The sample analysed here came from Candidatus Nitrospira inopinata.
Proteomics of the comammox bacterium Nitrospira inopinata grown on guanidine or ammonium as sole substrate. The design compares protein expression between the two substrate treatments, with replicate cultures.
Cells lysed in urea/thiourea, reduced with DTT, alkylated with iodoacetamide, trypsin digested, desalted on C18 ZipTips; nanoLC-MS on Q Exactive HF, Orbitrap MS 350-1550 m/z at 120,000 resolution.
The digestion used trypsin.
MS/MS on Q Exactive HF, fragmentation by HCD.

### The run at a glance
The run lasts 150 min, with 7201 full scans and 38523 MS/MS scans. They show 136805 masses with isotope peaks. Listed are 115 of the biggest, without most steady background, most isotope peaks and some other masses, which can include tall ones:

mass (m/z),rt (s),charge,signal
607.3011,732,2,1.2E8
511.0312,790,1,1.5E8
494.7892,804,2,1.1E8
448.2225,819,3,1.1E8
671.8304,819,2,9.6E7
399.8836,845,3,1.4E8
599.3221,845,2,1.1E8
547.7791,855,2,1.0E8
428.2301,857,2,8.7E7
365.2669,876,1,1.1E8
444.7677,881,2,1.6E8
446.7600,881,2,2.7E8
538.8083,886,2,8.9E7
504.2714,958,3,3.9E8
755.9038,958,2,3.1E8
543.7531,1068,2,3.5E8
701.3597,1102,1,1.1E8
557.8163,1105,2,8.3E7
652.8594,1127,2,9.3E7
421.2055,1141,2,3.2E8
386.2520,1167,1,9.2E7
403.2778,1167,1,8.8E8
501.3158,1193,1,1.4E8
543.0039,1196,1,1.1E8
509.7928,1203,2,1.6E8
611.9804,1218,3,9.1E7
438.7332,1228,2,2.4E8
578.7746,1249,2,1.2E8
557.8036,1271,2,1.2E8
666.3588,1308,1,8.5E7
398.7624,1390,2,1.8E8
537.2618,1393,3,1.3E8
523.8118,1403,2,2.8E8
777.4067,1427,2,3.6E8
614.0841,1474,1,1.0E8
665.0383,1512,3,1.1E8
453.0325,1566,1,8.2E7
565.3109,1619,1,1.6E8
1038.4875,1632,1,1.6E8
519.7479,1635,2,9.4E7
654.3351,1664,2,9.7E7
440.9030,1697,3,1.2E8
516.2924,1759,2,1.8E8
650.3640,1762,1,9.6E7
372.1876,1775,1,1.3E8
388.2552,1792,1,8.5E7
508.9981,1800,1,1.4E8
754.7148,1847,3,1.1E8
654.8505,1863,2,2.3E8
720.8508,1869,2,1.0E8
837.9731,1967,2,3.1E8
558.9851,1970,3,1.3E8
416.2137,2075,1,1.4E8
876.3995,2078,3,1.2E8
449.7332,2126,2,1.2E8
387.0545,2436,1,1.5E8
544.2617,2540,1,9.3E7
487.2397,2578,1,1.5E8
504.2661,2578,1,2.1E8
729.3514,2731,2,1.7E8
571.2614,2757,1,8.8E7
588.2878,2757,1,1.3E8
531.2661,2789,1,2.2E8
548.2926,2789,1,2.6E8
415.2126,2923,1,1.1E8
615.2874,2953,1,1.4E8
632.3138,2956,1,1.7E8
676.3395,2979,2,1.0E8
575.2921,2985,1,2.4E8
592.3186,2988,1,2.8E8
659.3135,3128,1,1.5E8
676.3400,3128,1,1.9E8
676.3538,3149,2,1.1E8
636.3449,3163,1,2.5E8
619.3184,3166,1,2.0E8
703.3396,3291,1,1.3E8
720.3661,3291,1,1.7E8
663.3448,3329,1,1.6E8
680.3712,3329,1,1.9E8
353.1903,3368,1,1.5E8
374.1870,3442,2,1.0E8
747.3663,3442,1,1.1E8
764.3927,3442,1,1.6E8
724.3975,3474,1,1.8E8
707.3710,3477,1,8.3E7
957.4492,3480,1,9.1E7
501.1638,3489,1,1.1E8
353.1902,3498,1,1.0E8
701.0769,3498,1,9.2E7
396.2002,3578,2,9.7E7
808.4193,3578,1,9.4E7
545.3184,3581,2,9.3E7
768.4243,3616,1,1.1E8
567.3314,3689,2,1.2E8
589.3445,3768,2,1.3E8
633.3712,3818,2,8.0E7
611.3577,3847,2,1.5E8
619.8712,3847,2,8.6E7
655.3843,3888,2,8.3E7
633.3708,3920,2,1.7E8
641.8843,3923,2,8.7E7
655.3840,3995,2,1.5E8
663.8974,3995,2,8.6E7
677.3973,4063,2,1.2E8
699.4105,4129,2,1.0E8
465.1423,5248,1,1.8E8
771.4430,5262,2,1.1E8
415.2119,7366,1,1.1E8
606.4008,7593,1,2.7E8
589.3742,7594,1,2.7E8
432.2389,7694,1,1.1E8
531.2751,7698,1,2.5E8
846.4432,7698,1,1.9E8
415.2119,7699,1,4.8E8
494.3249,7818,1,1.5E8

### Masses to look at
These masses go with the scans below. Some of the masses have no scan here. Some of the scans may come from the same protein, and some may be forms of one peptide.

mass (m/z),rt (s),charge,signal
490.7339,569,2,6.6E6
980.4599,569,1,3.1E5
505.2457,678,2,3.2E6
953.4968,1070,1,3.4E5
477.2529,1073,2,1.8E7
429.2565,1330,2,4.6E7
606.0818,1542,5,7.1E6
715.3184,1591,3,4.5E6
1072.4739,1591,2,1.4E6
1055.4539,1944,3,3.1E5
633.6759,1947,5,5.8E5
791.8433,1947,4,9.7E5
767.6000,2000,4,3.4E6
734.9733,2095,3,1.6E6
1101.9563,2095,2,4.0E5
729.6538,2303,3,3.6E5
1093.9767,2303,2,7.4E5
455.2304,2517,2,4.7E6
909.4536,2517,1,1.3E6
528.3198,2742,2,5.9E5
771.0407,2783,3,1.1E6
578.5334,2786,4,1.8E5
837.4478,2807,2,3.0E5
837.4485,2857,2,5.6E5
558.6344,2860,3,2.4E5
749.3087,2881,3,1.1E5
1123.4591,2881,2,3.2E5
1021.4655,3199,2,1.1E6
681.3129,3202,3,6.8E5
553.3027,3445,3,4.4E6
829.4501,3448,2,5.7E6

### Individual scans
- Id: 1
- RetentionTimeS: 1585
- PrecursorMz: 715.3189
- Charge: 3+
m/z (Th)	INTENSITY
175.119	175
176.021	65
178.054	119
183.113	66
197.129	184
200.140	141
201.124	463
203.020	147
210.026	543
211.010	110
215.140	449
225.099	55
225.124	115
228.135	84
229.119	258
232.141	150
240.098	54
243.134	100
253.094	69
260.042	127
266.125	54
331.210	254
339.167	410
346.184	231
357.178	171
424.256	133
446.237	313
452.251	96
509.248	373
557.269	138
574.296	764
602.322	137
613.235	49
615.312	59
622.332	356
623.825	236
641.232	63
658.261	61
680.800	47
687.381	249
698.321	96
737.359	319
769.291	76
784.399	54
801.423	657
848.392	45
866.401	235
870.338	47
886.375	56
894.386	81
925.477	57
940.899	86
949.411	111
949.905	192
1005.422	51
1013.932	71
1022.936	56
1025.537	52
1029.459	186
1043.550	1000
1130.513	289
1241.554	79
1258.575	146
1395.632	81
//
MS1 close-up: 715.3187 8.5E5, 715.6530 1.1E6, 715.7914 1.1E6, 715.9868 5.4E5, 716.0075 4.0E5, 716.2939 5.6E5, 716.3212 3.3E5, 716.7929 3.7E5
Fragment annotation: y1 at 175.119, y3 at 346.184, y4 at 509.248, y5 at 622.332, y6 at 737.359, y7 at 866.401, y8 at 1029.459, y9 at 1130.513, y10 at 1258.575, y11 at 1395.632, y11^2 at 698.321, y14^2 at 894.386, y16^2 at 1022.936, b2 at 229.119, b3 at 357.178, b7 at 886.375, y7-H2O at 848.392, y10-NH3 at 1241.554, y15-H2O^2 at 949.411, y15-NH3^2 at 949.905, y16-H2O^2 at 1013.932, b3-H2O at 339.167, a2 at 201.124
Peptide candidates:
  VEQNYDHQTYEDLYGNR [99%]
Source protein: Nitrite oxidoreductase, alpha subunit (nxrA, A0A0S4KRS1, Candidatus Nitrospira)

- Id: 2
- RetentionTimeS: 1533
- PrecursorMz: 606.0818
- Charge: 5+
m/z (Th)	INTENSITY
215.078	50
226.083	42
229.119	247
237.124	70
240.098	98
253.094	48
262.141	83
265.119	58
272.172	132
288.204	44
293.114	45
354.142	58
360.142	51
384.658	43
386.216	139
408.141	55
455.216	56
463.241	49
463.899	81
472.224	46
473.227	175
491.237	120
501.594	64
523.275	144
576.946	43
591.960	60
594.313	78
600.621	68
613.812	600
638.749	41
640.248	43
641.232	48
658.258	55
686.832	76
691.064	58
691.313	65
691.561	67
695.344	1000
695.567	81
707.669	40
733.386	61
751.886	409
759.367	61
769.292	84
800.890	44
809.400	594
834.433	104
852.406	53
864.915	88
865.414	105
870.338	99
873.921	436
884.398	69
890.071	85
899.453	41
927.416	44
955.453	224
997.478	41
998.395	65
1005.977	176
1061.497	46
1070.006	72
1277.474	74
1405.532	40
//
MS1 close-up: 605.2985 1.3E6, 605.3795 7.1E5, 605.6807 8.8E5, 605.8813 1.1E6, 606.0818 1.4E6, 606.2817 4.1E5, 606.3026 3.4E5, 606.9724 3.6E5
Fragment annotation: y2 at 272.172, y3 at 386.216, y4 at 523.275, y4^2 at 262.141, y5 at 594.313, y8 at 899.453, y11^2 at 613.812, y12^2 at 695.344, y12^3 at 463.899, y13^2 at 751.886, y13^3 at 501.594, y14^2 at 809.400, y15^2 at 873.921, y16^2 at 955.453, y17^2 at 1005.977, y18^2 at 1070.006, y19^3 at 759.367, y22^3 at 890.071, b2 at 229.119, y12-NH3^2 at 686.832, y14-NH3^2 at 800.890, y15-H2O^2 at 864.915, y15-NH3^2 at 865.414, y18-NH3^2 at 1061.497, int TY-CO at 237.124, int DH at 253.094, int TY at 265.119, int YE at 293.114, int YED at 408.141, int YGNR at 491.237
Peptide candidates:
  VEQNYDHQTYEDLYGNRGTFAHNPR via the M+2 peak [99%]
Source protein: Nitrite oxidoreductase, alpha subunit (nxrA, A0A0S4KRS1, Candidatus Nitrospira)

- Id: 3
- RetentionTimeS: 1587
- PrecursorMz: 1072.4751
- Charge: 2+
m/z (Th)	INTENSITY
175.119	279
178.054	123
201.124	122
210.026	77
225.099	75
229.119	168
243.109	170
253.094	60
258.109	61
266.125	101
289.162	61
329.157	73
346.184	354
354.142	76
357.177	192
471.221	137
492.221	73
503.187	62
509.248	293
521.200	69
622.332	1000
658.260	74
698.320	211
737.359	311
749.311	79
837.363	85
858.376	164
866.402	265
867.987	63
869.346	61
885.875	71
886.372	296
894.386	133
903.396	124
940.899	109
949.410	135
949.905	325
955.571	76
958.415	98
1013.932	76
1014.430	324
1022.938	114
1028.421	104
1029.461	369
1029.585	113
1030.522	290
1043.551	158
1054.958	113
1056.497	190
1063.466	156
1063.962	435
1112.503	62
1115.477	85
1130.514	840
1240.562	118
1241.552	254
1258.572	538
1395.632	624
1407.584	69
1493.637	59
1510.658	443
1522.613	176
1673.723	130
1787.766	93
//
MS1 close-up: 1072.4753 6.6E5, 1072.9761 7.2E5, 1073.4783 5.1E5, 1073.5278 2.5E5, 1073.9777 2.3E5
Same neutral mass as scan 1, in a different charge state and at about the same time. Shared peaks include scan 1's y7, y8, y9, y10, y11, y11^2, y14^2 and y16^2.
Fragment annotation: y1 at 175.119, y2 at 289.162, y3 at 346.184, y4 at 509.248, y5 at 622.332, y6 at 737.359, y7 at 866.402, y8 at 1029.461, y9 at 1130.514, y10 at 1258.572, y11 at 1395.632, y11^2 at 698.320, y12 at 1510.658, y13 at 1673.723, y13^2 at 837.363, y14 at 1787.766, y14^2 at 894.386, y15^2 at 958.415, y16^2 at 1022.938, b2 at 229.119, b3 at 357.177, b4 at 471.221, b6 at 749.311, b7 at 886.372, b8 at 1014.430, b9 at 1115.477, b11 at 1407.584, b12 at 1522.613, y3-NH3 at 329.157, y4-NH3 at 492.221, y9-H2O at 1112.503, y10-H2O at 1240.562, y10-NH3 at 1241.552, y12-NH3 at 1493.637, y14-NH3^2 at 885.875, y15-H2O^2 at 949.410, y15-NH3^2 at 949.905, y16-H2O^2 at 1013.932, b7-NH3 at 869.346, a2 at 201.124, a7 at 858.376, precursor-H2O^2 at 1063.466, precursor-NH3^2 at 1063.962, int DH-CO at 225.099, int QN at 243.109, int DH at 253.094, int EQ at 258.109, int HQ at 266.125, int QNYD at 521.200
Peptide candidates:
  VEQNYDHQTYEDLYGNR [99%]
Source protein: Nitrite oxidoreductase, alpha subunit (nxrA, A0A0S4KRS1, Candidatus Nitrospira)

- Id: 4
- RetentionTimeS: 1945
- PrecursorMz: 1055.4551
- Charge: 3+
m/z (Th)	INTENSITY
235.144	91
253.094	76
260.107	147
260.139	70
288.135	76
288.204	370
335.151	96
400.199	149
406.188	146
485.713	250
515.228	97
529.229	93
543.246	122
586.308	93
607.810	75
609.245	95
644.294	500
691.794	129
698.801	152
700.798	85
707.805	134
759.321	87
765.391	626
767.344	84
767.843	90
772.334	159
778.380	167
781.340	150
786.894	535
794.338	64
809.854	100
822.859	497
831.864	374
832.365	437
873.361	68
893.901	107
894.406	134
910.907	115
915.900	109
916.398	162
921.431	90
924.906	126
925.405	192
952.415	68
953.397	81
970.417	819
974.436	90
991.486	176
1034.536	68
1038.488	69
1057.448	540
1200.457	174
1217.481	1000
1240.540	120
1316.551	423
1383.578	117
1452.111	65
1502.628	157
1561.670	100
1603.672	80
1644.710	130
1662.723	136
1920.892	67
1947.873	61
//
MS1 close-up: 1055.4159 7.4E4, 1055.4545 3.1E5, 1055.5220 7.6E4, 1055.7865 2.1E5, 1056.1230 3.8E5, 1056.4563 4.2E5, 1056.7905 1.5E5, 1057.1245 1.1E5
Fragment annotation: y2 at 335.151, y3 at 406.188, y4 at 543.246, y5 at 644.294, y6 at 759.321, y7 at 873.361, y8 at 970.417, y8^2 at 485.713, y9 at 1057.448, y9^2 at 529.229, y10 at 1217.481, y10^2 at 609.245, y11 at 1316.551, y12 at 1502.628, y13 at 1603.672, b3 at 400.199, b4 at 515.228, b9 at 1240.540, b11^2 at 707.805, b12 at 1561.670, b12^2 at 781.340, b13 at 1662.723, b13^2 at 831.864, b14^2 at 924.906, b15 at 1947.873, b15^2 at 974.436, y8-H2O at 952.415, y8-NH3 at 953.397, y10-NH3 at 1200.457, b11-H2O^2 at 698.801, b12-H2O^2 at 772.334, b13-H2O at 1644.710, b13-H2O^2 at 822.859, b14-H2O^2 at 915.900, b14-NH3^2 at 916.398, a2 at 235.144, int HD at 253.094, int VC(+57.02) at 260.107, int TW-CO at 260.139, int TW at 288.135, b13^2 iso1 at 832.365, b14^2 iso1 at 925.405
Peptide candidates:
  VYHDQYRYDSSFTWVC(+57.02)SPNDTHAC(+57.02)R [99%]
Source protein: Nitrite oxidoreductase, alpha subunit (nxrA, A0A0S4KRS1, Candidatus Nitrospira)

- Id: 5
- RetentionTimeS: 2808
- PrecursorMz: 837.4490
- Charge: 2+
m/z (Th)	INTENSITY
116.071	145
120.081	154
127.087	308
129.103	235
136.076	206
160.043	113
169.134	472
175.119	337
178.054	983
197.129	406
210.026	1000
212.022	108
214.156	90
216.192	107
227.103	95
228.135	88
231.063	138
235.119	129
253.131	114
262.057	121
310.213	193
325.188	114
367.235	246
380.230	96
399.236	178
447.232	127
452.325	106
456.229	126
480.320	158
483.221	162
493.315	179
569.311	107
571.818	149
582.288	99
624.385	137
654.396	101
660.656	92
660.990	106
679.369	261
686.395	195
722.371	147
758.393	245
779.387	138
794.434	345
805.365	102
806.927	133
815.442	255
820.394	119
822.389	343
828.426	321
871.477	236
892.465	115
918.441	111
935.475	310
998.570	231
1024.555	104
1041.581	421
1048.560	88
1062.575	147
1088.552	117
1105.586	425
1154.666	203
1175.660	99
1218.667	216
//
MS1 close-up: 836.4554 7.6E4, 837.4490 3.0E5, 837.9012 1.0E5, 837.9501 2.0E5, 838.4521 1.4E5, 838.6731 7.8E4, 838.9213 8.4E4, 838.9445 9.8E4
Fragment annotation: y1 at 175.119, y4 at 447.232, y7 at 822.389, y8 at 935.475, y9 at 1048.560, y10 at 1105.586, y11 at 1218.667, b5 at 456.229, b6 at 569.311, y7-CH4SO at 758.393, y7-NH3 at 805.365, y8-CH4SO at 871.477, y8-NH3 at 918.441, y10-CH4SO at 1041.581, y10-NH3 at 1088.552, y11-CH4SO at 1154.666, int PVL at 310.213, int PVLG at 367.235, int PVLGI at 480.320
Peptide candidates:
  AGMPVLGIIGK(+43.01)M(+15.99)GNTR [35%]
Source protein: Nitrite oxidoreductase, alpha subunit (nxrA, A0A0S4KRS1, Candidatus Nitrospira), if the peptide is right

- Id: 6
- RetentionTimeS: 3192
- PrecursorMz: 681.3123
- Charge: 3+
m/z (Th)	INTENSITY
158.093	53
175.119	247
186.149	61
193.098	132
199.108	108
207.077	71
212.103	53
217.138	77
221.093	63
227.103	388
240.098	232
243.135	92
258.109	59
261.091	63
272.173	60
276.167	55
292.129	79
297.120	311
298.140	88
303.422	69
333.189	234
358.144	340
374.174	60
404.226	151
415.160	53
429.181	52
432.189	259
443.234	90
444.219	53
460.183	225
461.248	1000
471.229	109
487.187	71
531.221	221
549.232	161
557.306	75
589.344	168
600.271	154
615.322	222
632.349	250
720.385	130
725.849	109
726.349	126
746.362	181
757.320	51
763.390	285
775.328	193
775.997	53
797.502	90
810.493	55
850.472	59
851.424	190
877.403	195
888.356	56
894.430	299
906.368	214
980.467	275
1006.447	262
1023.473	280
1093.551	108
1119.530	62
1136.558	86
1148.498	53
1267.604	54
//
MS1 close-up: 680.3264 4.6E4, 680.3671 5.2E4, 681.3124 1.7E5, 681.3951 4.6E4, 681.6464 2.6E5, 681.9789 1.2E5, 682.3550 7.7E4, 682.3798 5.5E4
Fragment annotation: y1 at 175.119, y2 at 276.167, y3 at 333.189, y4 at 404.226, y5 at 461.248, y6 at 632.349, y7 at 763.390, y8 at 894.430, y9 at 1023.473, y10 at 1136.558, y11 at 1267.604, b2 at 258.109, b5 at 549.232, b7 at 775.328, b8 at 906.368, b10 at 1148.498, y1-NH3 at 158.093, y5-H2O at 443.234, y5-NH3 at 444.219, y6-NH3 at 615.322, y7-NH3 at 746.362, y8-NH3 at 877.403, y9-NH3 at 1006.447, y10-NH3 at 1119.530, b2-H2O at 240.098, b3-H2O at 297.120, b4-H2O at 460.183, b5-H2O at 531.221, b7-H2O at 757.320, b8-H2O at 888.356, int GY-CO at 193.098, int PE-CO at 199.108, int GY at 221.093, int PE at 227.103, int IE at 243.135, int EM at 261.091, int GYA at 292.129, int APE at 298.140, int PEM at 358.144, int EMI at 374.174, int APEM at 429.181, int PEMI at 471.229, int PEMIE at 600.271
Peptide candidates:
  EQGYAPEMIEMMK(+43.01)GAGTR [90%]
Source protein: Nitrite oxidoreductase, alpha subunit (nxrA, A0A0S4KRS1, Candidatus Nitrospira)

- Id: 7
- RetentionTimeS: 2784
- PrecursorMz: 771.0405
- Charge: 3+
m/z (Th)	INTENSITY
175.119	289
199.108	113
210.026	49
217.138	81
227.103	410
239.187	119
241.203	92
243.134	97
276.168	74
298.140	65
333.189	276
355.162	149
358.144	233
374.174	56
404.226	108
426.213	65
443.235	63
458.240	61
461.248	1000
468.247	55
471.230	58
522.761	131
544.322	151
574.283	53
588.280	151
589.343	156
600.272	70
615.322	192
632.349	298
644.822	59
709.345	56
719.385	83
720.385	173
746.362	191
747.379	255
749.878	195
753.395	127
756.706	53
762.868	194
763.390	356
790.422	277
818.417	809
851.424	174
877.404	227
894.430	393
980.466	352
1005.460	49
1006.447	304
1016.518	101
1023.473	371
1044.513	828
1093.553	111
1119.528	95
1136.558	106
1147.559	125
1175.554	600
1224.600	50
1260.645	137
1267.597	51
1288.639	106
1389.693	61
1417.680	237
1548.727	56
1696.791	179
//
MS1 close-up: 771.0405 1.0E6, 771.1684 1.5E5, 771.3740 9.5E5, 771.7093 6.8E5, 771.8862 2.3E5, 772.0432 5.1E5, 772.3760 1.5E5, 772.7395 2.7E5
Relative to scan 6, the neutral mass is about 269.18 Da heavier. Shared peaks include scan 6's y4, y5, y6, y7, y8, y9, y10 and y11. Moved by the same mass: that scan's b5 to 818.417 (b7 here), b7 to 1044.513 (b9 here), b8 to 1175.554 (b10 here), b10 to 1417.680 (b12 here).
Fragment annotation: y1 at 175.119, y2 at 276.168, y3 at 333.189, y4 at 404.226, y5 at 461.248, y6 at 632.349, y7 at 763.390, y8 at 894.430, y9 at 1023.473, y10 at 1136.558, y11 at 1267.597, b6 at 747.379, b7 at 818.417, b8^2 at 458.240, b9 at 1044.513, b9^2 at 522.761, b10 at 1175.554, b10^2 at 588.280, b11 at 1288.639, b11^2 at 644.822, b12 at 1417.680, b12^2 at 709.345, b13 at 1548.727, y5-H2O at 443.235, y6-NH3 at 615.322, y7-NH3 at 746.362, y8-NH3 at 877.404, y9-H2O at 1005.460, y9-NH3 at 1006.447, y10-NH3 at 1119.528, a6 at 719.385, a7 at 790.422, a9 at 1016.518, a10 at 1147.559, a11 at 1260.645, a12 at 1389.693, int PE-CO at 199.108, int PE at 227.103, int IE at 243.134, int APE at 298.140, int PEM at 358.144, int EMI at 374.174, int REQG at 471.230, int PEMIE at 600.272
Peptide candidates:
  LREQGYAPEMIEMMK(+43.01)GAGTR [90%]
Source protein: Nitrite oxidoreductase, alpha subunit (nxrA, A0A0S4KRS1, Candidatus Nitrospira)

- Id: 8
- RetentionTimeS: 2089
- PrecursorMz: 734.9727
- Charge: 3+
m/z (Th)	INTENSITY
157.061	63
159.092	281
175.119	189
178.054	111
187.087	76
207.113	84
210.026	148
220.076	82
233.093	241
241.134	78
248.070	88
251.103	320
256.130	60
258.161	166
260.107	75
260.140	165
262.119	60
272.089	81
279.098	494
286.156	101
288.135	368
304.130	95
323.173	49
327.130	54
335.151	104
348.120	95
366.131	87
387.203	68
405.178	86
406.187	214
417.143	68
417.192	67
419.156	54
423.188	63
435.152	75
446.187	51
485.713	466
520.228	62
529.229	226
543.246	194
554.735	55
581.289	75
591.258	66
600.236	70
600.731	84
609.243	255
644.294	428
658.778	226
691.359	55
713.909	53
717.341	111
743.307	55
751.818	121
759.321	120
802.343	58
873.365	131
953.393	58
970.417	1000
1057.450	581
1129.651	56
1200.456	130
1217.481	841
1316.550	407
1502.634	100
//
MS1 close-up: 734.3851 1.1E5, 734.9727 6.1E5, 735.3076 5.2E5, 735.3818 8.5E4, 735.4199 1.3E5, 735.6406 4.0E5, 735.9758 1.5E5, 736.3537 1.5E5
Compared with scan 4, this peptide measures about 961.45 Da lighter. Recurring here: that scan's y8, y8^2, y9, y9^2, y10, y10^2, y11 and y12. Shifted by that mass: scan 4's b9 to 279.098 (b2 here), b12 to 600.236 (b5 here).
Fragment annotation: y1 at 175.119, y2 at 335.151, y3 at 406.187, y4 at 543.246, y5 at 644.294, y6 at 759.321, y7 at 873.365, y8 at 970.417, y8^2 at 485.713, y9 at 1057.450, y9^2 at 529.229, y10 at 1217.481, y10^2 at 609.243, y11 at 1316.550, y11^2 at 658.778, y12 at 1502.634, y12^2 at 751.818, y13^2 at 802.343, b2 at 279.098, b3 at 366.131, b5 at 600.236, y8-NH3 at 953.393, y9-H2O^2 at 520.228, y10-NH3 at 1200.456, y10-NH3^2 at 600.731, y12-NH3^2 at 743.307, b3-H2O at 348.120, b4-H2O at 435.152, a2 at 251.103, int C(+57.02)S-CO at 220.076, int C(+57.02)S at 248.070, int WV-CO at 258.161, int VC(+57.02) at 260.107, int TW-CO at 260.140, int WV at 286.156, int TW at 288.135, int PND at 327.130, int TWV at 387.203, int SSFT at 423.188, int WVC(+57.02) at 446.187, Imm-W at 159.092
Peptide candidates:
  YDSSFTWVC(+57.02)SPNDTHAC(+57.02)R [99%]
Source protein: Nitrite oxidoreductase, alpha subunit (nxrA, A0A0S4KRS1, Candidatus Nitrospira)

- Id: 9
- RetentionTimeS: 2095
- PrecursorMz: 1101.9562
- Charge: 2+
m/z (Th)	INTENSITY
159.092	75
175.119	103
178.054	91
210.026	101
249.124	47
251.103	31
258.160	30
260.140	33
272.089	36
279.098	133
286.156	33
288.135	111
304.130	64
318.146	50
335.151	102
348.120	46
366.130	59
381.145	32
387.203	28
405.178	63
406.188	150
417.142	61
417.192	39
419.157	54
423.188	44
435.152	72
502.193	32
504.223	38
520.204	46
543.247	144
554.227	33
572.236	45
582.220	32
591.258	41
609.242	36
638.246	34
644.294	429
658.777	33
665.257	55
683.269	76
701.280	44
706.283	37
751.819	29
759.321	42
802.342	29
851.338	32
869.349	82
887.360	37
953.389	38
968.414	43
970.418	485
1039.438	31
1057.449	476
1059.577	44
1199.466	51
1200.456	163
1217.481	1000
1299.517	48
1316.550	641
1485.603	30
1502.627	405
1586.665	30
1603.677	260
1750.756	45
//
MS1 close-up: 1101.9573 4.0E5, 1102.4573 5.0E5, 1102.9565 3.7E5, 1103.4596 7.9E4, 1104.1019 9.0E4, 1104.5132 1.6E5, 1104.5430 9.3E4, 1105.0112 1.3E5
Same neutral mass as scan 8, in a different charge state and at about the same time. Recurring here: that scan's y9, y10, y10^2, y11, y11^2, y12, y12^2 and y13^2.
Fragment annotation: y1 at 175.119, y2 at 335.151, y3 at 406.188, y4 at 543.247, y5 at 644.294, y6 at 759.321, y8 at 970.418, y9 at 1057.449, y10 at 1217.481, y10^2 at 609.242, y11 at 1316.550, y11^2 at 658.777, y12 at 1502.627, y12^2 at 751.819, y13 at 1603.677, y13^2 at 802.342, y14 at 1750.756, b2 at 279.098, b3 at 366.130, b6 at 701.280, b7 at 887.360, y8-NH3 at 953.389, y9-H2O at 1039.438, y10-H2O at 1199.466, y10-NH3 at 1200.456, y11-NH3 at 1299.517, y12-NH3 at 1485.603, b3-H2O at 348.120, b4-H2O at 435.152, b5-H2O at 582.220, b6-H2O at 683.269, b7-H2O at 869.349, b8-H2O at 968.414, a2 at 251.103, int FT at 249.124, int WV-CO at 258.160, int TW-CO at 260.140, int WV at 286.156, int TW at 288.135, int TWV at 387.203, int SSFT at 423.188, Imm-W at 159.092
Peptide candidates:
  YDSSFTWVC(+57.02)SPNDTHAC(+57.02)R [99%]
Source protein: Nitrite oxidoreductase, alpha subunit (nxrA, A0A0S4KRS1, Candidatus Nitrospira)

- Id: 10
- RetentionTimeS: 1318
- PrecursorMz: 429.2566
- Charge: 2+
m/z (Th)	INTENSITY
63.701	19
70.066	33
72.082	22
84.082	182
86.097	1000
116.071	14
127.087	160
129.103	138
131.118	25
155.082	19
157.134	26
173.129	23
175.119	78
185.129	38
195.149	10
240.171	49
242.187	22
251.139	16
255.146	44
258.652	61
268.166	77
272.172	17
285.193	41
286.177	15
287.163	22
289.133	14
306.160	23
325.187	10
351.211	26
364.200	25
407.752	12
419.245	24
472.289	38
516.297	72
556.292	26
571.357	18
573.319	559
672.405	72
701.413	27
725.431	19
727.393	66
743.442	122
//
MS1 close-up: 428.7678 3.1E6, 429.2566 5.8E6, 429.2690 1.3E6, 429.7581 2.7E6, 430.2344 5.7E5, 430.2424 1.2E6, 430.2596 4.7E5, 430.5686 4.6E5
Fragment annotation: y1 at 175.119, y2 at 306.160, y3 at 419.245, y4 at 516.297, y4^2 at 258.652, y5 at 573.319, y5^2 at 287.163, y6 at 701.413, y6^2 at 351.211, b2 at 285.193, y2-NH3 at 289.133, y5-NH3 at 556.292, b2-NH3 at 268.166, b3-NH3 at 325.187, a1 at 129.103, int GP-CO at 127.087, int GP at 155.082, Imm-P at 70.066, Imm-K-NH3 at 84.082, Imm-L/I at 86.097
Peptide candidates:
  (+43.01)-LKGPLMR [60%]
  LK(+43.01)GPLMR [25%]
Localization is not certain.
Source protein: Nitrite oxidoreductase, alpha subunit (nxrA, A0A0S4KRS1, Candidatus Nitrospira)

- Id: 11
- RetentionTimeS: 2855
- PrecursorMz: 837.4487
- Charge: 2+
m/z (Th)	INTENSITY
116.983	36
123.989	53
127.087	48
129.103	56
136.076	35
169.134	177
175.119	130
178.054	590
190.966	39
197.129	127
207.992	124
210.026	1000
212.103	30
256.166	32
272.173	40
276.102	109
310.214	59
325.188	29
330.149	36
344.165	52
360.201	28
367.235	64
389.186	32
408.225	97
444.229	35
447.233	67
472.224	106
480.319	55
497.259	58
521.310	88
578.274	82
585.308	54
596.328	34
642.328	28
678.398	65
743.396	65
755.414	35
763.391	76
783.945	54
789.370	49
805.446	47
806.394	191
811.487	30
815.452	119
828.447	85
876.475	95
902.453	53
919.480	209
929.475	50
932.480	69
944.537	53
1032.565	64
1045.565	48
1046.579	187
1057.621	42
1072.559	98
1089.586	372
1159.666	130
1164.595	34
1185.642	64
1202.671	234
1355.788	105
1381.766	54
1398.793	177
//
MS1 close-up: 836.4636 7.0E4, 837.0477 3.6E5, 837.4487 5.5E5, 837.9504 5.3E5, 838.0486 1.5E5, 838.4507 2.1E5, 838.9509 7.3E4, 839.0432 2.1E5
Fragment annotation: y1 at 175.119, y4 at 447.233, y5 at 578.274, y7 at 806.394, y8 at 919.480, y9 at 1032.565, y10 at 1089.586, y11 at 1202.671, y13 at 1398.793, b3 at 276.102, b5 at 472.224, b6 at 585.308, b7 at 642.328, b8 at 755.414, y7-NH3 at 789.370, y8-NH3 at 902.453, y10-NH3 at 1072.559, y11-NH3 at 1185.642, y13-NH3 at 1381.766, b3-CH4SO at 212.103, b5-CH4SO at 408.225, b6-CH4SO at 521.310, a5 at 444.229, precursor-CH4SO^2 at 805.446, precursor-H2O^2 at 828.447, int PVL at 310.214, int M(+15.99)PV at 344.165, int PVLG at 367.235, int PVLGI at 480.319
Peptide candidates:
  AGM(+15.99)PVLGIIGK(+43.01)MGNTR [85%]
Source protein: Nitrite oxidoreductase, alpha subunit (nxrA, A0A0S4KRS1, Candidatus Nitrospira)

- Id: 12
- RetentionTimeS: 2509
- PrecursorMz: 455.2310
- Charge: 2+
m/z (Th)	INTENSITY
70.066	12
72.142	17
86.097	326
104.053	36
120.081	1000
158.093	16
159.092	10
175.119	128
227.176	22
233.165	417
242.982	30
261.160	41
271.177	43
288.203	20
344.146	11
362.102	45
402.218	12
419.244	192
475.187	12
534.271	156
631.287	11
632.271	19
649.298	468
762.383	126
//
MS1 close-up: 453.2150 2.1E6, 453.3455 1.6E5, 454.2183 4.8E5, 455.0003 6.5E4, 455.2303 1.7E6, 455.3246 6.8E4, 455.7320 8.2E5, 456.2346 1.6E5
Fragment annotation: y1 at 175.119, y2 at 288.203, y3 at 419.244, y4 at 534.271, y5 at 649.298, y6 at 762.383, b2 at 261.160, y1-NH3 at 158.093, y2-NH3 at 271.177, y3-NH3 at 402.218, y5-H2O at 631.287, y5-NH3 at 632.271, a2 at 233.165, int LDD at 344.146, int DDM at 362.102, int LDDM at 475.187, Imm-L/I at 86.097, Imm-M at 104.053, Imm-F at 120.081
Peptide candidates:
  FLDDMLR [99%]
Source protein: Nitrite oxidoreductase, alpha subunit (nxrA, A0A0S4KRS1, Candidatus Nitrospira)

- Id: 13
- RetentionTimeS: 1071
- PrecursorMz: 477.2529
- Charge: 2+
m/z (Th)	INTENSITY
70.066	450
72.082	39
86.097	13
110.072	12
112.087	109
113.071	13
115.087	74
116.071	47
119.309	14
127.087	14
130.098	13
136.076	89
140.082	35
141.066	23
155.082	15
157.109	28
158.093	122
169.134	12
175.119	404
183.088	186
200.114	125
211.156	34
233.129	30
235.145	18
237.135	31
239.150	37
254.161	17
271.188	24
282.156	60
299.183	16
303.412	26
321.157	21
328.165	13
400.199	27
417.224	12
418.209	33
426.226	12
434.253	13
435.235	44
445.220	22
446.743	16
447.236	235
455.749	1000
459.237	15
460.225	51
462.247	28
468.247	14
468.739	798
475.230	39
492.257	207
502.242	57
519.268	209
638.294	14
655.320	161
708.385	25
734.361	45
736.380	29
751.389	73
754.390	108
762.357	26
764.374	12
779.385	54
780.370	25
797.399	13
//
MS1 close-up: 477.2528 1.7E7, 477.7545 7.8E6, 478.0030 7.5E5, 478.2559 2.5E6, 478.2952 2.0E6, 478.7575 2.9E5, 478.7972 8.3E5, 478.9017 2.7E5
Fragment annotation: y1 at 175.119, y3 at 435.235, y4 at 492.257, y5 at 655.320, y5^2 at 328.165, y6 at 754.390, b1 at 200.114, b2 at 299.183, b3 at 462.247, b4 at 519.268, b6 at 779.385, y1-H2O at 157.109, y1-NH3 at 158.093, y2-NH3 at 321.157, y3-H2O at 417.224, y3-NH3 at 418.209, y4-NH3 at 475.230, y5-NH3 at 638.294, b2-NH3 at 282.156, b3-NH3 at 445.220, b4-NH3 at 502.242, b6-NH3 at 762.357, a2 at 271.188, a3 at 434.253, a6 at 751.389, precursor-H2O^2 at 468.247, precursor-NH3^2 at 468.739, int GP-CO at 127.087, int GP at 155.082, Imm-P at 70.066, Imm-V at 72.082, Imm-R-NH3 at 112.087, Imm-Y at 136.076
Peptide candidates:
  (+43.01)-RVYGPYR [90%]
Source protein: Nitrite oxidoreductase, alpha subunit (nxrA, A0A0S4KRS1, Candidatus Nitrospira)

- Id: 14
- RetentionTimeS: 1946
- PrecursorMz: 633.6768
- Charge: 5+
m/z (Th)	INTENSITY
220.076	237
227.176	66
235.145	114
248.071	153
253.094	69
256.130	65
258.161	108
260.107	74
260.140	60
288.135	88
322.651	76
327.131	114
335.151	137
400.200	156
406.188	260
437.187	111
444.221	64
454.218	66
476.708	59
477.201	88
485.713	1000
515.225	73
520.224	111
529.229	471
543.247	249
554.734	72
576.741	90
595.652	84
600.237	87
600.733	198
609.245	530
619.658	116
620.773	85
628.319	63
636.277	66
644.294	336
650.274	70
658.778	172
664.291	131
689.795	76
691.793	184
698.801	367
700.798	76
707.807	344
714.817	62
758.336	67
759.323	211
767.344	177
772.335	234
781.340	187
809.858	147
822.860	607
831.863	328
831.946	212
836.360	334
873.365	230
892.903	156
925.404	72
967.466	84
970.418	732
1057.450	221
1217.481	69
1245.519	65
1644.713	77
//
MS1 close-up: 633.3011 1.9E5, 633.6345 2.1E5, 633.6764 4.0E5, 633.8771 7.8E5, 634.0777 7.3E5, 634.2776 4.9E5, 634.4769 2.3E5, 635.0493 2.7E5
Same neutral mass as scan 4, at another charge and at about the same time. The peaks in common include that scan's y6, y7, y8, y8^2, y9, y9^2, y10 and y10^2.
Fragment annotation: y2 at 335.151, y3 at 406.188, y4 at 543.247, y5 at 644.294, y5^2 at 322.651, y6 at 759.323, y7 at 873.365, y7^2 at 437.187, y8 at 970.418, y8^2 at 485.713, y9 at 1057.450, y9^2 at 529.229, y10 at 1217.481, y10^2 at 609.245, y11^2 at 658.778, b3 at 400.200, b4 at 515.225, b9^2 at 620.773, b10^2 at 664.291, b11^2 at 707.807, b12^2 at 781.340, b13^2 at 831.863, y8-H2O^2 at 476.708, y8-NH3^2 at 477.201, y9-H2O^2 at 520.224, y10-H2O^2 at 600.237, y10-NH3^2 at 600.733, b11-H2O^2 at 698.801, b12-H2O^2 at 772.335, b13-H2O at 1644.713, b13-H2O^2 at 822.860, a2 at 235.145, int C(+57.02)S-CO at 220.076, int C(+57.02)S at 248.071, int HD at 253.094, int VC(+57.02) at 260.107, int TW-CO at 260.140, int TW at 288.135, int PND at 327.131, int PNDTHA at 636.277
Peptide candidates:
  VYHDQYRYDSSFTWVC(+57.02)SPNDTHAC(+57.02)R [99%]
Source protein: Nitrite oxidoreductase, alpha subunit (nxrA, A0A0S4KRS1, Candidatus Nitrospira)

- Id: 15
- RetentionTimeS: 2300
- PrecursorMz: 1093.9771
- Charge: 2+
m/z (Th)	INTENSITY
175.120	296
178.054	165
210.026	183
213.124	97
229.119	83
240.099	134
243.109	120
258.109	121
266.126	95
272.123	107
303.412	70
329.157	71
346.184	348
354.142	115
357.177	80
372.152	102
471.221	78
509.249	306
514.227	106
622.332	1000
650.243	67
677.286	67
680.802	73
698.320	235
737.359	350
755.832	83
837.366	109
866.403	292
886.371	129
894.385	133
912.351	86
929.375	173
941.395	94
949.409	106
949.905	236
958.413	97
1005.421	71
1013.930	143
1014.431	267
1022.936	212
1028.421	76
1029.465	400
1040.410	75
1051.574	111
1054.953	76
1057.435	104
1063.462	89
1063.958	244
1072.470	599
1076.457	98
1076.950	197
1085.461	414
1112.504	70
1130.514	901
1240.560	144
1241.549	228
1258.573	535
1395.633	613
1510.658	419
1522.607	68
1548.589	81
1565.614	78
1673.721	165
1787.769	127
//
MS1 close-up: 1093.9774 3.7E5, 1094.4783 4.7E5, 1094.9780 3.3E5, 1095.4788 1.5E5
Relative to scan 3, the neutral mass is about 43.00 Da heavier. The peaks in common include scan 3's y11^2, y12, y13, y13^2, y14, y14^2, y15^2 and y16^2. Moved by the same mass: that scan's b2 to 272.123, b4 to 514.227, b7 to 929.375, b8 to 1057.435, b12 to 1565.614.
Fragment annotation: y1 at 175.120, y3 at 346.184, y4 at 509.249, y5 at 622.332, y6 at 737.359, y7 at 866.403, y8 at 1029.465, y9 at 1130.514, y10 at 1258.573, y11 at 1395.633, y11^2 at 698.320, y12 at 1510.658, y12^2 at 755.832, y13 at 1673.721, y13^2 at 837.366, y14 at 1787.769, y14^2 at 894.385, y15^2 at 958.413, y16^2 at 1022.936, b2 at 272.123, b4 at 514.227, b5 at 677.286, b7 at 929.375, b8 at 1057.435, b12 at 1565.614, b15^2 at 949.905, y3-NH3 at 329.157, y9-H2O at 1112.504, y10-H2O at 1240.560, y10-NH3 at 1241.549, y15-H2O^2 at 949.409, y16-H2O^2 at 1013.930, y16-NH3^2 at 1014.431, b7-NH3 at 912.351, b8-NH3 at 1040.410, b12-NH3 at 1548.589, precursor-NH3^2 at 1085.461, int DL at 229.119, int EQ-H2O at 240.099, int QN at 243.109, int EQ at 258.109, int HQ at 266.126, int EQN-H2O at 354.142, int EQN at 372.152
Peptide candidates:
  (+43.01)-VEQNYDHQTYEDLYGNR [85%]
Source protein: Nitrite oxidoreductase, alpha subunit (nxrA, A0A0S4KRS1, Candidatus Nitrospira)

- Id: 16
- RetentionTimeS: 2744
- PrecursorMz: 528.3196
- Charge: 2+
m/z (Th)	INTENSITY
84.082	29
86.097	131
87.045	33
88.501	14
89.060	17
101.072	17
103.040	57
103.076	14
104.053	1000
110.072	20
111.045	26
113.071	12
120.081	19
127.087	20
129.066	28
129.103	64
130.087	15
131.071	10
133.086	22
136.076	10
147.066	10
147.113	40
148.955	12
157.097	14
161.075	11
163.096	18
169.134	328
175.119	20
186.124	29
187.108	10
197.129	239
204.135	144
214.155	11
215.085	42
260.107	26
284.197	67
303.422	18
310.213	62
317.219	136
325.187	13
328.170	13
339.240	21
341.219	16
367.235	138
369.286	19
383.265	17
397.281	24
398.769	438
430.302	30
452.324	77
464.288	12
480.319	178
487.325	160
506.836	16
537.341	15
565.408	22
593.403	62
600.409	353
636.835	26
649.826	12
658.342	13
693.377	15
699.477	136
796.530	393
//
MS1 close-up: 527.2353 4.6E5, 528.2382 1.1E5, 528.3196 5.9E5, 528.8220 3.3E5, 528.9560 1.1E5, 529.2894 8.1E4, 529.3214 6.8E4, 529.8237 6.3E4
Fragment annotation: y1 at 147.113, y2 at 204.135, y3 at 317.219, y4 at 430.302, y5 at 487.325, y6 at 600.409, y7 at 699.477, y8 at 796.530, y8^2 at 398.769, y9^2 at 464.288, b2 at 129.066, b3 at 260.107, y1-H2O at 129.103, y1-NH3 at 130.087, y2-H2O at 186.124, y2-NH3 at 187.108, a2 at 101.072, int PV-CO at 169.134, int PV at 197.129, int LGI at 284.197, int PVL at 310.213, int MPV at 328.170, int GIIG at 341.219, int PVLG at 367.235, int VLGI at 383.265, int LGII at 397.281, int PVLGI at 480.319, int PVLGII at 593.403, Imm-K-NH3 at 84.082, Imm-L/I at 86.097, Imm-M at 104.053
Peptide candidates:
  AGMPVLGIIGK [99%]
Source protein: Nitrite oxidoreductase, alpha subunit (nxrA, A0A0S4KRS1, Candidatus Nitrospira)

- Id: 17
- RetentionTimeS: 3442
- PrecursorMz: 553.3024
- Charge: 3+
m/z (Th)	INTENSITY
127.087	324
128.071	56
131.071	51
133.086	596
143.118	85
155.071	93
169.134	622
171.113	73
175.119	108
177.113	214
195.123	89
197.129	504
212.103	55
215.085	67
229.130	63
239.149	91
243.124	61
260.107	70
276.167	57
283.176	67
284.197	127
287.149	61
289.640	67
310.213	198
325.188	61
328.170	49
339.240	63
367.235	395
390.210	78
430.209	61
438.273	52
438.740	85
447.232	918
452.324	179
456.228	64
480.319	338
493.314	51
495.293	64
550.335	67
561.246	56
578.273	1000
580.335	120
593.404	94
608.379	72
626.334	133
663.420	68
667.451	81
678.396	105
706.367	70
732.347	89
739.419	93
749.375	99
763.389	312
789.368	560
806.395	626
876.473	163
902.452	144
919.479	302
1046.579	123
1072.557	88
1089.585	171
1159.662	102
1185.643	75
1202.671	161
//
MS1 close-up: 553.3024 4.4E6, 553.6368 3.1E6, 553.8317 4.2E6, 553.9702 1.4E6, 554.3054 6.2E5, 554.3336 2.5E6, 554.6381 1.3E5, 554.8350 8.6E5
Against scan 11, the neutral mass is about 16.00 Da lighter. Recurring here: scan 11's y1, y4, y5, y7, y8, y10 and y11. Shifted by that mass: scan 11's b3 to 260.107, b5 to 456.228, b7 to 626.334, b8 to 739.419.
Fragment annotation: y1 at 175.119, y2 at 276.167, y3 at 390.210, y4 at 447.232, y5 at 578.273, y5^2 at 289.640, y6 at 749.375, y7 at 806.395, y8 at 919.479, y10 at 1089.585, y11 at 1202.671, b3 at 260.107, b5 at 456.228, b7 at 626.334, b8 at 739.419, y4-NH3 at 430.209, y5-NH3 at 561.246, y6-NH3 at 732.347, y7-NH3 at 789.368, y8-NH3 at 902.452, y10-NH3 at 1072.557, y11-NH3 at 1185.643, int LG-CO at 143.118, int PV-CO at 169.134, int LG at 171.113, int PV at 197.129, int GK(+43.01) at 229.130, int LGI at 284.197, int PVL at 310.213, int MPV at 328.170, int PVLG at 367.235, int PVLGI at 480.319, int PVLGII at 593.404
Peptide candidates:
  AGMPVLGIIGK(+43.01)MGNTR [90%]
Source protein: Nitrite oxidoreductase, alpha subunit (nxrA, A0A0S4KRS1, Candidatus Nitrospira)

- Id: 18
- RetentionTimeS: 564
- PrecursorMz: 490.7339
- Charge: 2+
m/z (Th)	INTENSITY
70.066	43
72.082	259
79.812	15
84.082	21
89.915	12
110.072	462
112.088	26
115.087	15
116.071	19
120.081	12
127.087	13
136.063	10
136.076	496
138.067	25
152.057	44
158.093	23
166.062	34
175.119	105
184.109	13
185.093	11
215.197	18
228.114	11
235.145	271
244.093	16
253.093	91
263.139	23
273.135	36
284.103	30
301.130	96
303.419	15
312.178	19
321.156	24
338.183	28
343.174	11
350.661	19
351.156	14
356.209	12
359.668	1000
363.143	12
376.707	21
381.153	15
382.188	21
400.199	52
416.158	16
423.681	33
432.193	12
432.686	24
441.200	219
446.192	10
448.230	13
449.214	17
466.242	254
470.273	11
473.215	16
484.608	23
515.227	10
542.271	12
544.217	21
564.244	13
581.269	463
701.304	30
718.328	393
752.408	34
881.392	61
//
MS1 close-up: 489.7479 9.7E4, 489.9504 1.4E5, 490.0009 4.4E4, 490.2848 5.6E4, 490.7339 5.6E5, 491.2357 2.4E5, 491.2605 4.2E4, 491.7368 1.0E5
Fragment annotation: y1 at 175.119, y2 at 338.183, y3 at 466.242, y4 at 581.269, y5 at 718.328, y5^2 at 359.668, y6 at 881.392, y6^2 at 441.200, b2 at 263.139, b3 at 400.199, b4 at 515.227, y1-NH3 at 158.093, y2-NH3 at 321.156, y3-H2O at 448.230, y3-NH3 at 449.214, y4-NH3 at 564.244, y5-NH3 at 701.304, y5-H2O^2 at 350.661, y5-NH3^2 at 351.156, y6-H2O^2 at 432.193, y6-NH3^2 at 432.686, b3-H2O at 382.188, a2 at 235.145, int DQ at 244.093, int HD at 253.093, int YH-CO at 273.135, int YH at 301.130, int HDQ at 381.153, int YHD at 416.158, int YHDQ at 544.217, Imm-V at 72.082, Imm-H at 110.072, Imm-R-NH3 at 112.088, Imm-Y at 136.076
Peptide candidates:
  VYHDQYR [99%]
Source protein: Nitrite oxidoreductase, alpha subunit (nxrA, A0A0S4KRS1, Candidatus Nitrospira)

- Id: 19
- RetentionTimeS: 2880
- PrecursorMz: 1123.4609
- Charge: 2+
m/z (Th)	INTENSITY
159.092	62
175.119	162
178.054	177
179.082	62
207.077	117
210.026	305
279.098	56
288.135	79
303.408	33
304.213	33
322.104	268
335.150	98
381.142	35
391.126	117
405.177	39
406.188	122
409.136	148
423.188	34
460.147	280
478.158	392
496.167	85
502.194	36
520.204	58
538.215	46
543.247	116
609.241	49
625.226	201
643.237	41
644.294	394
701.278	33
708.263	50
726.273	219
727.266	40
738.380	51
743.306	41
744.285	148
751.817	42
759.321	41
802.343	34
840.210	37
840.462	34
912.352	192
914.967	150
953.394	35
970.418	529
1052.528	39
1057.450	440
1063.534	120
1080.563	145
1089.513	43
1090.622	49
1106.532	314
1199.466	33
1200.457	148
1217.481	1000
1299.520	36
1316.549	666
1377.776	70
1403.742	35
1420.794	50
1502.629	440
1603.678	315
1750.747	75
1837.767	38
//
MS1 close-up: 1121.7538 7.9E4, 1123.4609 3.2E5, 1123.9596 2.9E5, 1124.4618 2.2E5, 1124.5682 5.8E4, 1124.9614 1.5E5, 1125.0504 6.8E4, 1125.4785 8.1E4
Against scan 9, this peptide measures about 43.01 Da heavier. Recurring here: that scan's y10, y10^2, y11, y12, y12^2, y13, y13^2 and y14. Shifted by that mass: scan 9's b2 to 322.104, b3 to 409.136, b6 to 744.285.
Fragment annotation: y1 at 175.119, y2 at 335.150, y3 at 406.188, y4 at 543.247, y5 at 644.294, y6 at 759.321, y8 at 970.418, y9 at 1057.450, y10 at 1217.481, y10^2 at 609.241, y11 at 1316.549, y12 at 1502.629, y12^2 at 751.817, y13 at 1603.678, y13^2 at 802.343, y14 at 1750.747, y15 at 1837.767, b1 at 207.077, b2 at 322.104, b3 at 409.136, b4 at 496.167, b5 at 643.237, b6 at 744.285, y8-NH3 at 953.394, y10-H2O at 1199.466, y10-NH3 at 1200.457, y11-NH3 at 1299.520, y12-NH3^2 at 743.306, b3-H2O at 391.126, b4-H2O at 478.158, b5-H2O at 625.226, b6-H2O at 726.273, b7-H2O at 912.352, a1 at 179.082, a3 at 381.142, int TW at 288.135, int SSFT at 423.188, Imm-W at 159.092
Peptide candidates:
  (+43.01)-YDSSFTWVC(+57.02)SPNDTHAC(+57.02)R [90%]
Source protein: Nitrite oxidoreductase, alpha subunit (nxrA, A0A0S4KRS1, Candidatus Nitrospira)

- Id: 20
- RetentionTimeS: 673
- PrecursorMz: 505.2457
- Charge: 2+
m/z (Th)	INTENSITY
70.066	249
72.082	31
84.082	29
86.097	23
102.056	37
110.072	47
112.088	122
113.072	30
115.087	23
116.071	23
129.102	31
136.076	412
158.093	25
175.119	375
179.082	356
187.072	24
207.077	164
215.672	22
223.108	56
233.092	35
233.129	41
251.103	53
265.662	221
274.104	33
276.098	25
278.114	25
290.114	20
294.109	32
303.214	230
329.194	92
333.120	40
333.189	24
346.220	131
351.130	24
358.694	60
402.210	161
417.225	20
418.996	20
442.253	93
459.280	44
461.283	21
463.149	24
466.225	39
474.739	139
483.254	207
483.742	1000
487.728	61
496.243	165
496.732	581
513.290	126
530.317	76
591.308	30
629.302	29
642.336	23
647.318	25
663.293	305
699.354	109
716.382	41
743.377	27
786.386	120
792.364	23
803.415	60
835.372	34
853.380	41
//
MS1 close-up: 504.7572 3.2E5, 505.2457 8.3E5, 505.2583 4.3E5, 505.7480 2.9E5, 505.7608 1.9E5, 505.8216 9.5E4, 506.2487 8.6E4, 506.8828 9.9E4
Fragment annotation: y1 at 175.119, y4 at 459.280, y5 at 530.317, y5^2 at 265.662, y7 at 716.382, y7^2 at 358.694, y8 at 803.415, y8^2 at 402.210, b1 at 207.077, b2 at 294.109, b3 at 351.130, b8 at 835.372, y1-NH3 at 158.093, y4-NH3 at 442.253, y5-NH3 at 513.290, y6-NH3 at 642.336, y7-NH3 at 699.354, y8-NH3 at 786.386, b2-H2O at 276.098, b3-H2O at 333.120, a1 at 179.082, precursor-H2O^2 at 496.243, precursor-NH3^2 at 496.732, int GE at 187.072, int SGE at 274.104, Imm-E at 102.056, Imm-R-NH3 at 112.088, Imm-Y at 136.076
Peptide candidates:
  (+43.01)-YSGEAGARR [90%]
Source protein: Nitrite oxidoreductase, alpha subunit (nxrA, A0A0S4KRS1, Candidatus Nitrospira)

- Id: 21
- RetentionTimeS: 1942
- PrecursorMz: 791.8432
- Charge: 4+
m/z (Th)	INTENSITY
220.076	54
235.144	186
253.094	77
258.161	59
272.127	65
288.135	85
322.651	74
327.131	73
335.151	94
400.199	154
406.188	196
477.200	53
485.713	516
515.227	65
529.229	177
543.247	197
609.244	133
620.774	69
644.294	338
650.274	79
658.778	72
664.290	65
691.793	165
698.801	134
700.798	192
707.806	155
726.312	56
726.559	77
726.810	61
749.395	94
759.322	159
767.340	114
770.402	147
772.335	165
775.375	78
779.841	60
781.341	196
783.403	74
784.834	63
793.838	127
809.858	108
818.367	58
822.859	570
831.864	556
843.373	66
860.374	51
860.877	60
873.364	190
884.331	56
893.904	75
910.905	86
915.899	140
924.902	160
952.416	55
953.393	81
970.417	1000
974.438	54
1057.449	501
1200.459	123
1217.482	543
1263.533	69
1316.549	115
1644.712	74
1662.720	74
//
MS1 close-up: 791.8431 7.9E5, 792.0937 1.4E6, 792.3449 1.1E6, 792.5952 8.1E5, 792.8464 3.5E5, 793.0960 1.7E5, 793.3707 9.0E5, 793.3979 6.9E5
Same neutral mass as scan 4, in a different charge state and at about the same time. The peaks in common include that scan's y7, y8, y8^2, y9, y9^2, y10, y10^2 and y11.
Fragment annotation: y2 at 335.151, y3 at 406.188, y4 at 543.247, y4^2 at 272.127, y5 at 644.294, y5^2 at 322.651, y6 at 759.322, y7 at 873.364, y8 at 970.417, y8^2 at 485.713, y9 at 1057.449, y9^2 at 529.229, y10 at 1217.482, y10^2 at 609.244, y11 at 1316.549, y11^2 at 658.778, y23^4 at 726.312, b3 at 400.199, b4 at 515.227, b9^2 at 620.774, b10^2 at 664.290, b11^2 at 707.806, b12^2 at 781.341, b13 at 1662.720, b13^2 at 831.864, b14^2 at 924.902, b15^2 at 974.438, y8-H2O at 952.416, y8-NH3 at 953.393, y8-NH3^2 at 477.200, y10-NH3 at 1200.459, b11-H2O^2 at 698.801, b12-H2O^2 at 772.335, b13-H2O at 1644.712, b13-H2O^2 at 822.859, b14-H2O^2 at 915.899, a2 at 235.144, int HD at 253.094, int TW at 288.135, int PND at 327.131, y23^4 iso1 at 726.559, y23^4 iso2 at 726.810
Peptide candidates:
  VYHDQYRYDSSFTWVC(+57.02)SPNDTHAC(+57.02)R [99%]
Source protein: Nitrite oxidoreductase, alpha subunit (nxrA, A0A0S4KRS1, Candidatus Nitrospira)

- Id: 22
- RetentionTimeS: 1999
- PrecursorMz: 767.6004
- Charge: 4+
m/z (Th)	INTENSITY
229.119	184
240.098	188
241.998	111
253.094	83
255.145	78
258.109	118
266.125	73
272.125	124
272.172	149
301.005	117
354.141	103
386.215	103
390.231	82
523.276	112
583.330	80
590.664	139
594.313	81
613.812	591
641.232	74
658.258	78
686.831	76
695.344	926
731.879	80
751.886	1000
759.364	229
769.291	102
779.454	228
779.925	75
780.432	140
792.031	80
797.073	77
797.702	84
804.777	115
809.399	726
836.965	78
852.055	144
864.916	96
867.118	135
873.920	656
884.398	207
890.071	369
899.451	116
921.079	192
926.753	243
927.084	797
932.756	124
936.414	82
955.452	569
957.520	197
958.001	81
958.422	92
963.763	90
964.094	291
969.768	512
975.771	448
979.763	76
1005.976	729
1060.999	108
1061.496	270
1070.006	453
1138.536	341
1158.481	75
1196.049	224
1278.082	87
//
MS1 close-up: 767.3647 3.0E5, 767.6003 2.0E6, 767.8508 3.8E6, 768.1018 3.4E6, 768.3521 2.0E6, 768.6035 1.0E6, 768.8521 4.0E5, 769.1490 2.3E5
Fragment annotation: y2 at 272.172, y3 at 386.215, y4 at 523.276, y5 at 594.313, y8 at 899.451, y11^2 at 613.812, y12^2 at 695.344, y13^2 at 751.886, y14^2 at 809.399, y15^2 at 873.920, y16^2 at 955.452, y17^2 at 1005.976, y18^2 at 1070.006, y19^2 at 1138.536, y19^3 at 759.364, y20^2 at 1196.049, y20^3 at 797.702, y21^3 at 852.055, y22^3 at 890.071, y24^3 at 975.771, b2 at 272.125, b9 at 1158.481, y2-NH3 at 255.145, y12-NH3^2 at 686.831, y15-H2O^2 at 864.916, y18-H2O^2 at 1060.999, y18-NH3^2 at 1061.496, int DL at 229.119, int EQ-H2O at 240.098, int DH at 253.094, int EQ at 258.109, int HQ at 266.125
Peptide candidates:
  (+43.01)-VEQNYDHQTYEDLYGNRGTFAHNPR [40%]
Source protein: Nitrite oxidoreductase, alpha subunit (nxrA, A0A0S4KRS1, Candidatus Nitrospira), if the peptide is right

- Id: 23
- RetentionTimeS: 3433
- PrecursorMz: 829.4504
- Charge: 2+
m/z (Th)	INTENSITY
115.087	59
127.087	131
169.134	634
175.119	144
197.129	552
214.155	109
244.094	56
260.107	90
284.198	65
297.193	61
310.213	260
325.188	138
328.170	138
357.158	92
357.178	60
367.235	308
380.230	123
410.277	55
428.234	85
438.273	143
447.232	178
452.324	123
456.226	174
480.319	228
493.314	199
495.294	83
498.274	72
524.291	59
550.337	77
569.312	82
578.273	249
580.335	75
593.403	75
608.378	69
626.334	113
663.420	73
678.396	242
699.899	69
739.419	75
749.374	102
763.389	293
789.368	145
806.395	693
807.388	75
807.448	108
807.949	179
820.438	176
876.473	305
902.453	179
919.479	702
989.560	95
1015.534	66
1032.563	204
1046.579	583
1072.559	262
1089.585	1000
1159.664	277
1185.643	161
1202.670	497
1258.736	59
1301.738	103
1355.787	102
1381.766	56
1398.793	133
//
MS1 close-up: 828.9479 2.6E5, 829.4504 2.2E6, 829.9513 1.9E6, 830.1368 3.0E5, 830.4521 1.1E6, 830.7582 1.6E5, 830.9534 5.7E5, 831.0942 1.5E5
Same neutral mass as scan 17, in a different charge state and at about the same time. Recurring here: scan 17's y1, y4, y5, y6, y7, y8, y10 and y11.
Fragment annotation: y1 at 175.119, y4 at 447.232, y5 at 578.273, y6 at 749.374, y7 at 806.395, y8 at 919.479, y9 at 1032.563, y10 at 1089.585, y11 at 1202.670, y12 at 1301.738, y13 at 1398.793, y13^2 at 699.899, b3 at 260.107, b4 at 357.158, b5 at 456.226, b6 at 569.312, b7 at 626.334, b8 at 739.419, y7-NH3 at 789.368, y8-NH3 at 902.453, y9-NH3 at 1015.534, y10-NH3 at 1072.559, y11-NH3 at 1185.643, y13-NH3 at 1381.766, a5 at 428.234, precursor-H2O^2 at 820.438, int PV-CO at 169.134, int PV at 197.129, int LGI at 284.198, int PVL at 310.213, int MPV at 328.170, int PVLG at 367.235, int PVLGI at 480.319, int PVLGII at 593.403
Peptide candidates:
  AGMPVLGIIGK(+43.01)MGNTR [90%]
Source protein: Nitrite oxidoreductase, alpha subunit (nxrA, A0A0S4KRS1, Candidatus Nitrospira)

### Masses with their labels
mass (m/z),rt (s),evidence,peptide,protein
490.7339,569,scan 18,VYHDQYR,nxrA
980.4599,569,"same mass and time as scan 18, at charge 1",VYHDQYR,nxrA
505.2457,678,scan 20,(+43.01)-YSGEAGARR,nxrA
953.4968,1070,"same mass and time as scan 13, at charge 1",(+43.01)-RVYGPYR,nxrA
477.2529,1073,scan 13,(+43.01)-RVYGPYR,nxrA
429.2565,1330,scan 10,(+43.01)-LKGPLMR (site uncertain),nxrA
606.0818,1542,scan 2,VEQNYDHQTYEDLYGNRGTFAHNPR via the M+2 peak,nxrA
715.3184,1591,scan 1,VEQNYDHQTYEDLYGNR,nxrA
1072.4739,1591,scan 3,VEQNYDHQTYEDLYGNR,nxrA
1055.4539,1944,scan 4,VYHDQYRYDSSFTWVC(+57.02)SPNDTHAC(+57.02)R,nxrA
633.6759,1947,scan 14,VYHDQYRYDSSFTWVC(+57.02)SPNDTHAC(+57.02)R,nxrA
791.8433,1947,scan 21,VYHDQYRYDSSFTWVC(+57.02)SPNDTHAC(+57.02)R,nxrA
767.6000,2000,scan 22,(+43.01)-VEQNYDHQTYEDLYGNRGTFAHNPR (only a guess),"nxrA, if the peptide is right"
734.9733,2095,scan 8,YDSSFTWVC(+57.02)SPNDTHAC(+57.02)R,nxrA
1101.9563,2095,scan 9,YDSSFTWVC(+57.02)SPNDTHAC(+57.02)R,nxrA
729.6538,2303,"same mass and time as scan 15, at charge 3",(+43.01)-VEQNYDHQTYEDLYGNR,nxrA
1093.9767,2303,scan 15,(+43.01)-VEQNYDHQTYEDLYGNR,nxrA
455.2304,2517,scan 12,FLDDMLR,nxrA
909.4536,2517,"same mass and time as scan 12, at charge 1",FLDDMLR,nxrA
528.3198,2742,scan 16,AGMPVLGIIGK,nxrA
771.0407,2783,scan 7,LREQGYAPEMIEMMK(+43.01)GAGTR,nxrA
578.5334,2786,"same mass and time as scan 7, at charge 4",LREQGYAPEMIEMMK(+43.01)GAGTR,nxrA
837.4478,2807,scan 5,AGMPVLGIIGK(+43.01)M(+15.99)GNTR (only a guess),"nxrA, if the peptide is right"
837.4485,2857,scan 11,AGM(+15.99)PVLGIIGK(+43.01)MGNTR,nxrA
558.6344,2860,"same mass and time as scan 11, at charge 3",AGM(+15.99)PVLGIIGK(+43.01)MGNTR,nxrA
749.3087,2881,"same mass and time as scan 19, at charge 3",(+43.01)-YDSSFTWVC(+57.02)SPNDTHAC(+57.02)R,nxrA
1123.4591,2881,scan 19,(+43.01)-YDSSFTWVC(+57.02)SPNDTHAC(+57.02)R,nxrA
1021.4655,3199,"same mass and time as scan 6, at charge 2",EQGYAPEMIEMMK(+43.01)GAGTR,nxrA
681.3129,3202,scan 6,EQGYAPEMIEMMK(+43.01)GAGTR,nxrA
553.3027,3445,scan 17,AGMPVLGIIGK(+43.01)MGNTR,nxrA
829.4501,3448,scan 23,AGMPVLGIIGK(+43.01)MGNTR,nxrA

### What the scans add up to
- Scans 1, 2, 3, 4, 6, 7, 8, 9, 10, 11, 12, 13, 14, 15, 16, 17, 18, 19, 20, 21 and 23: 13 peptides of Nitrite oxidoreductase, alpha subunit (nxrA, A0A0S4KRS1, Candidatus Nitrospira). These scans cover residues 52-76, 89-113, 124-137, 165-171, 192-220 and 226-241 of its 1145 residues. Scans 5 and 22 may belong here too.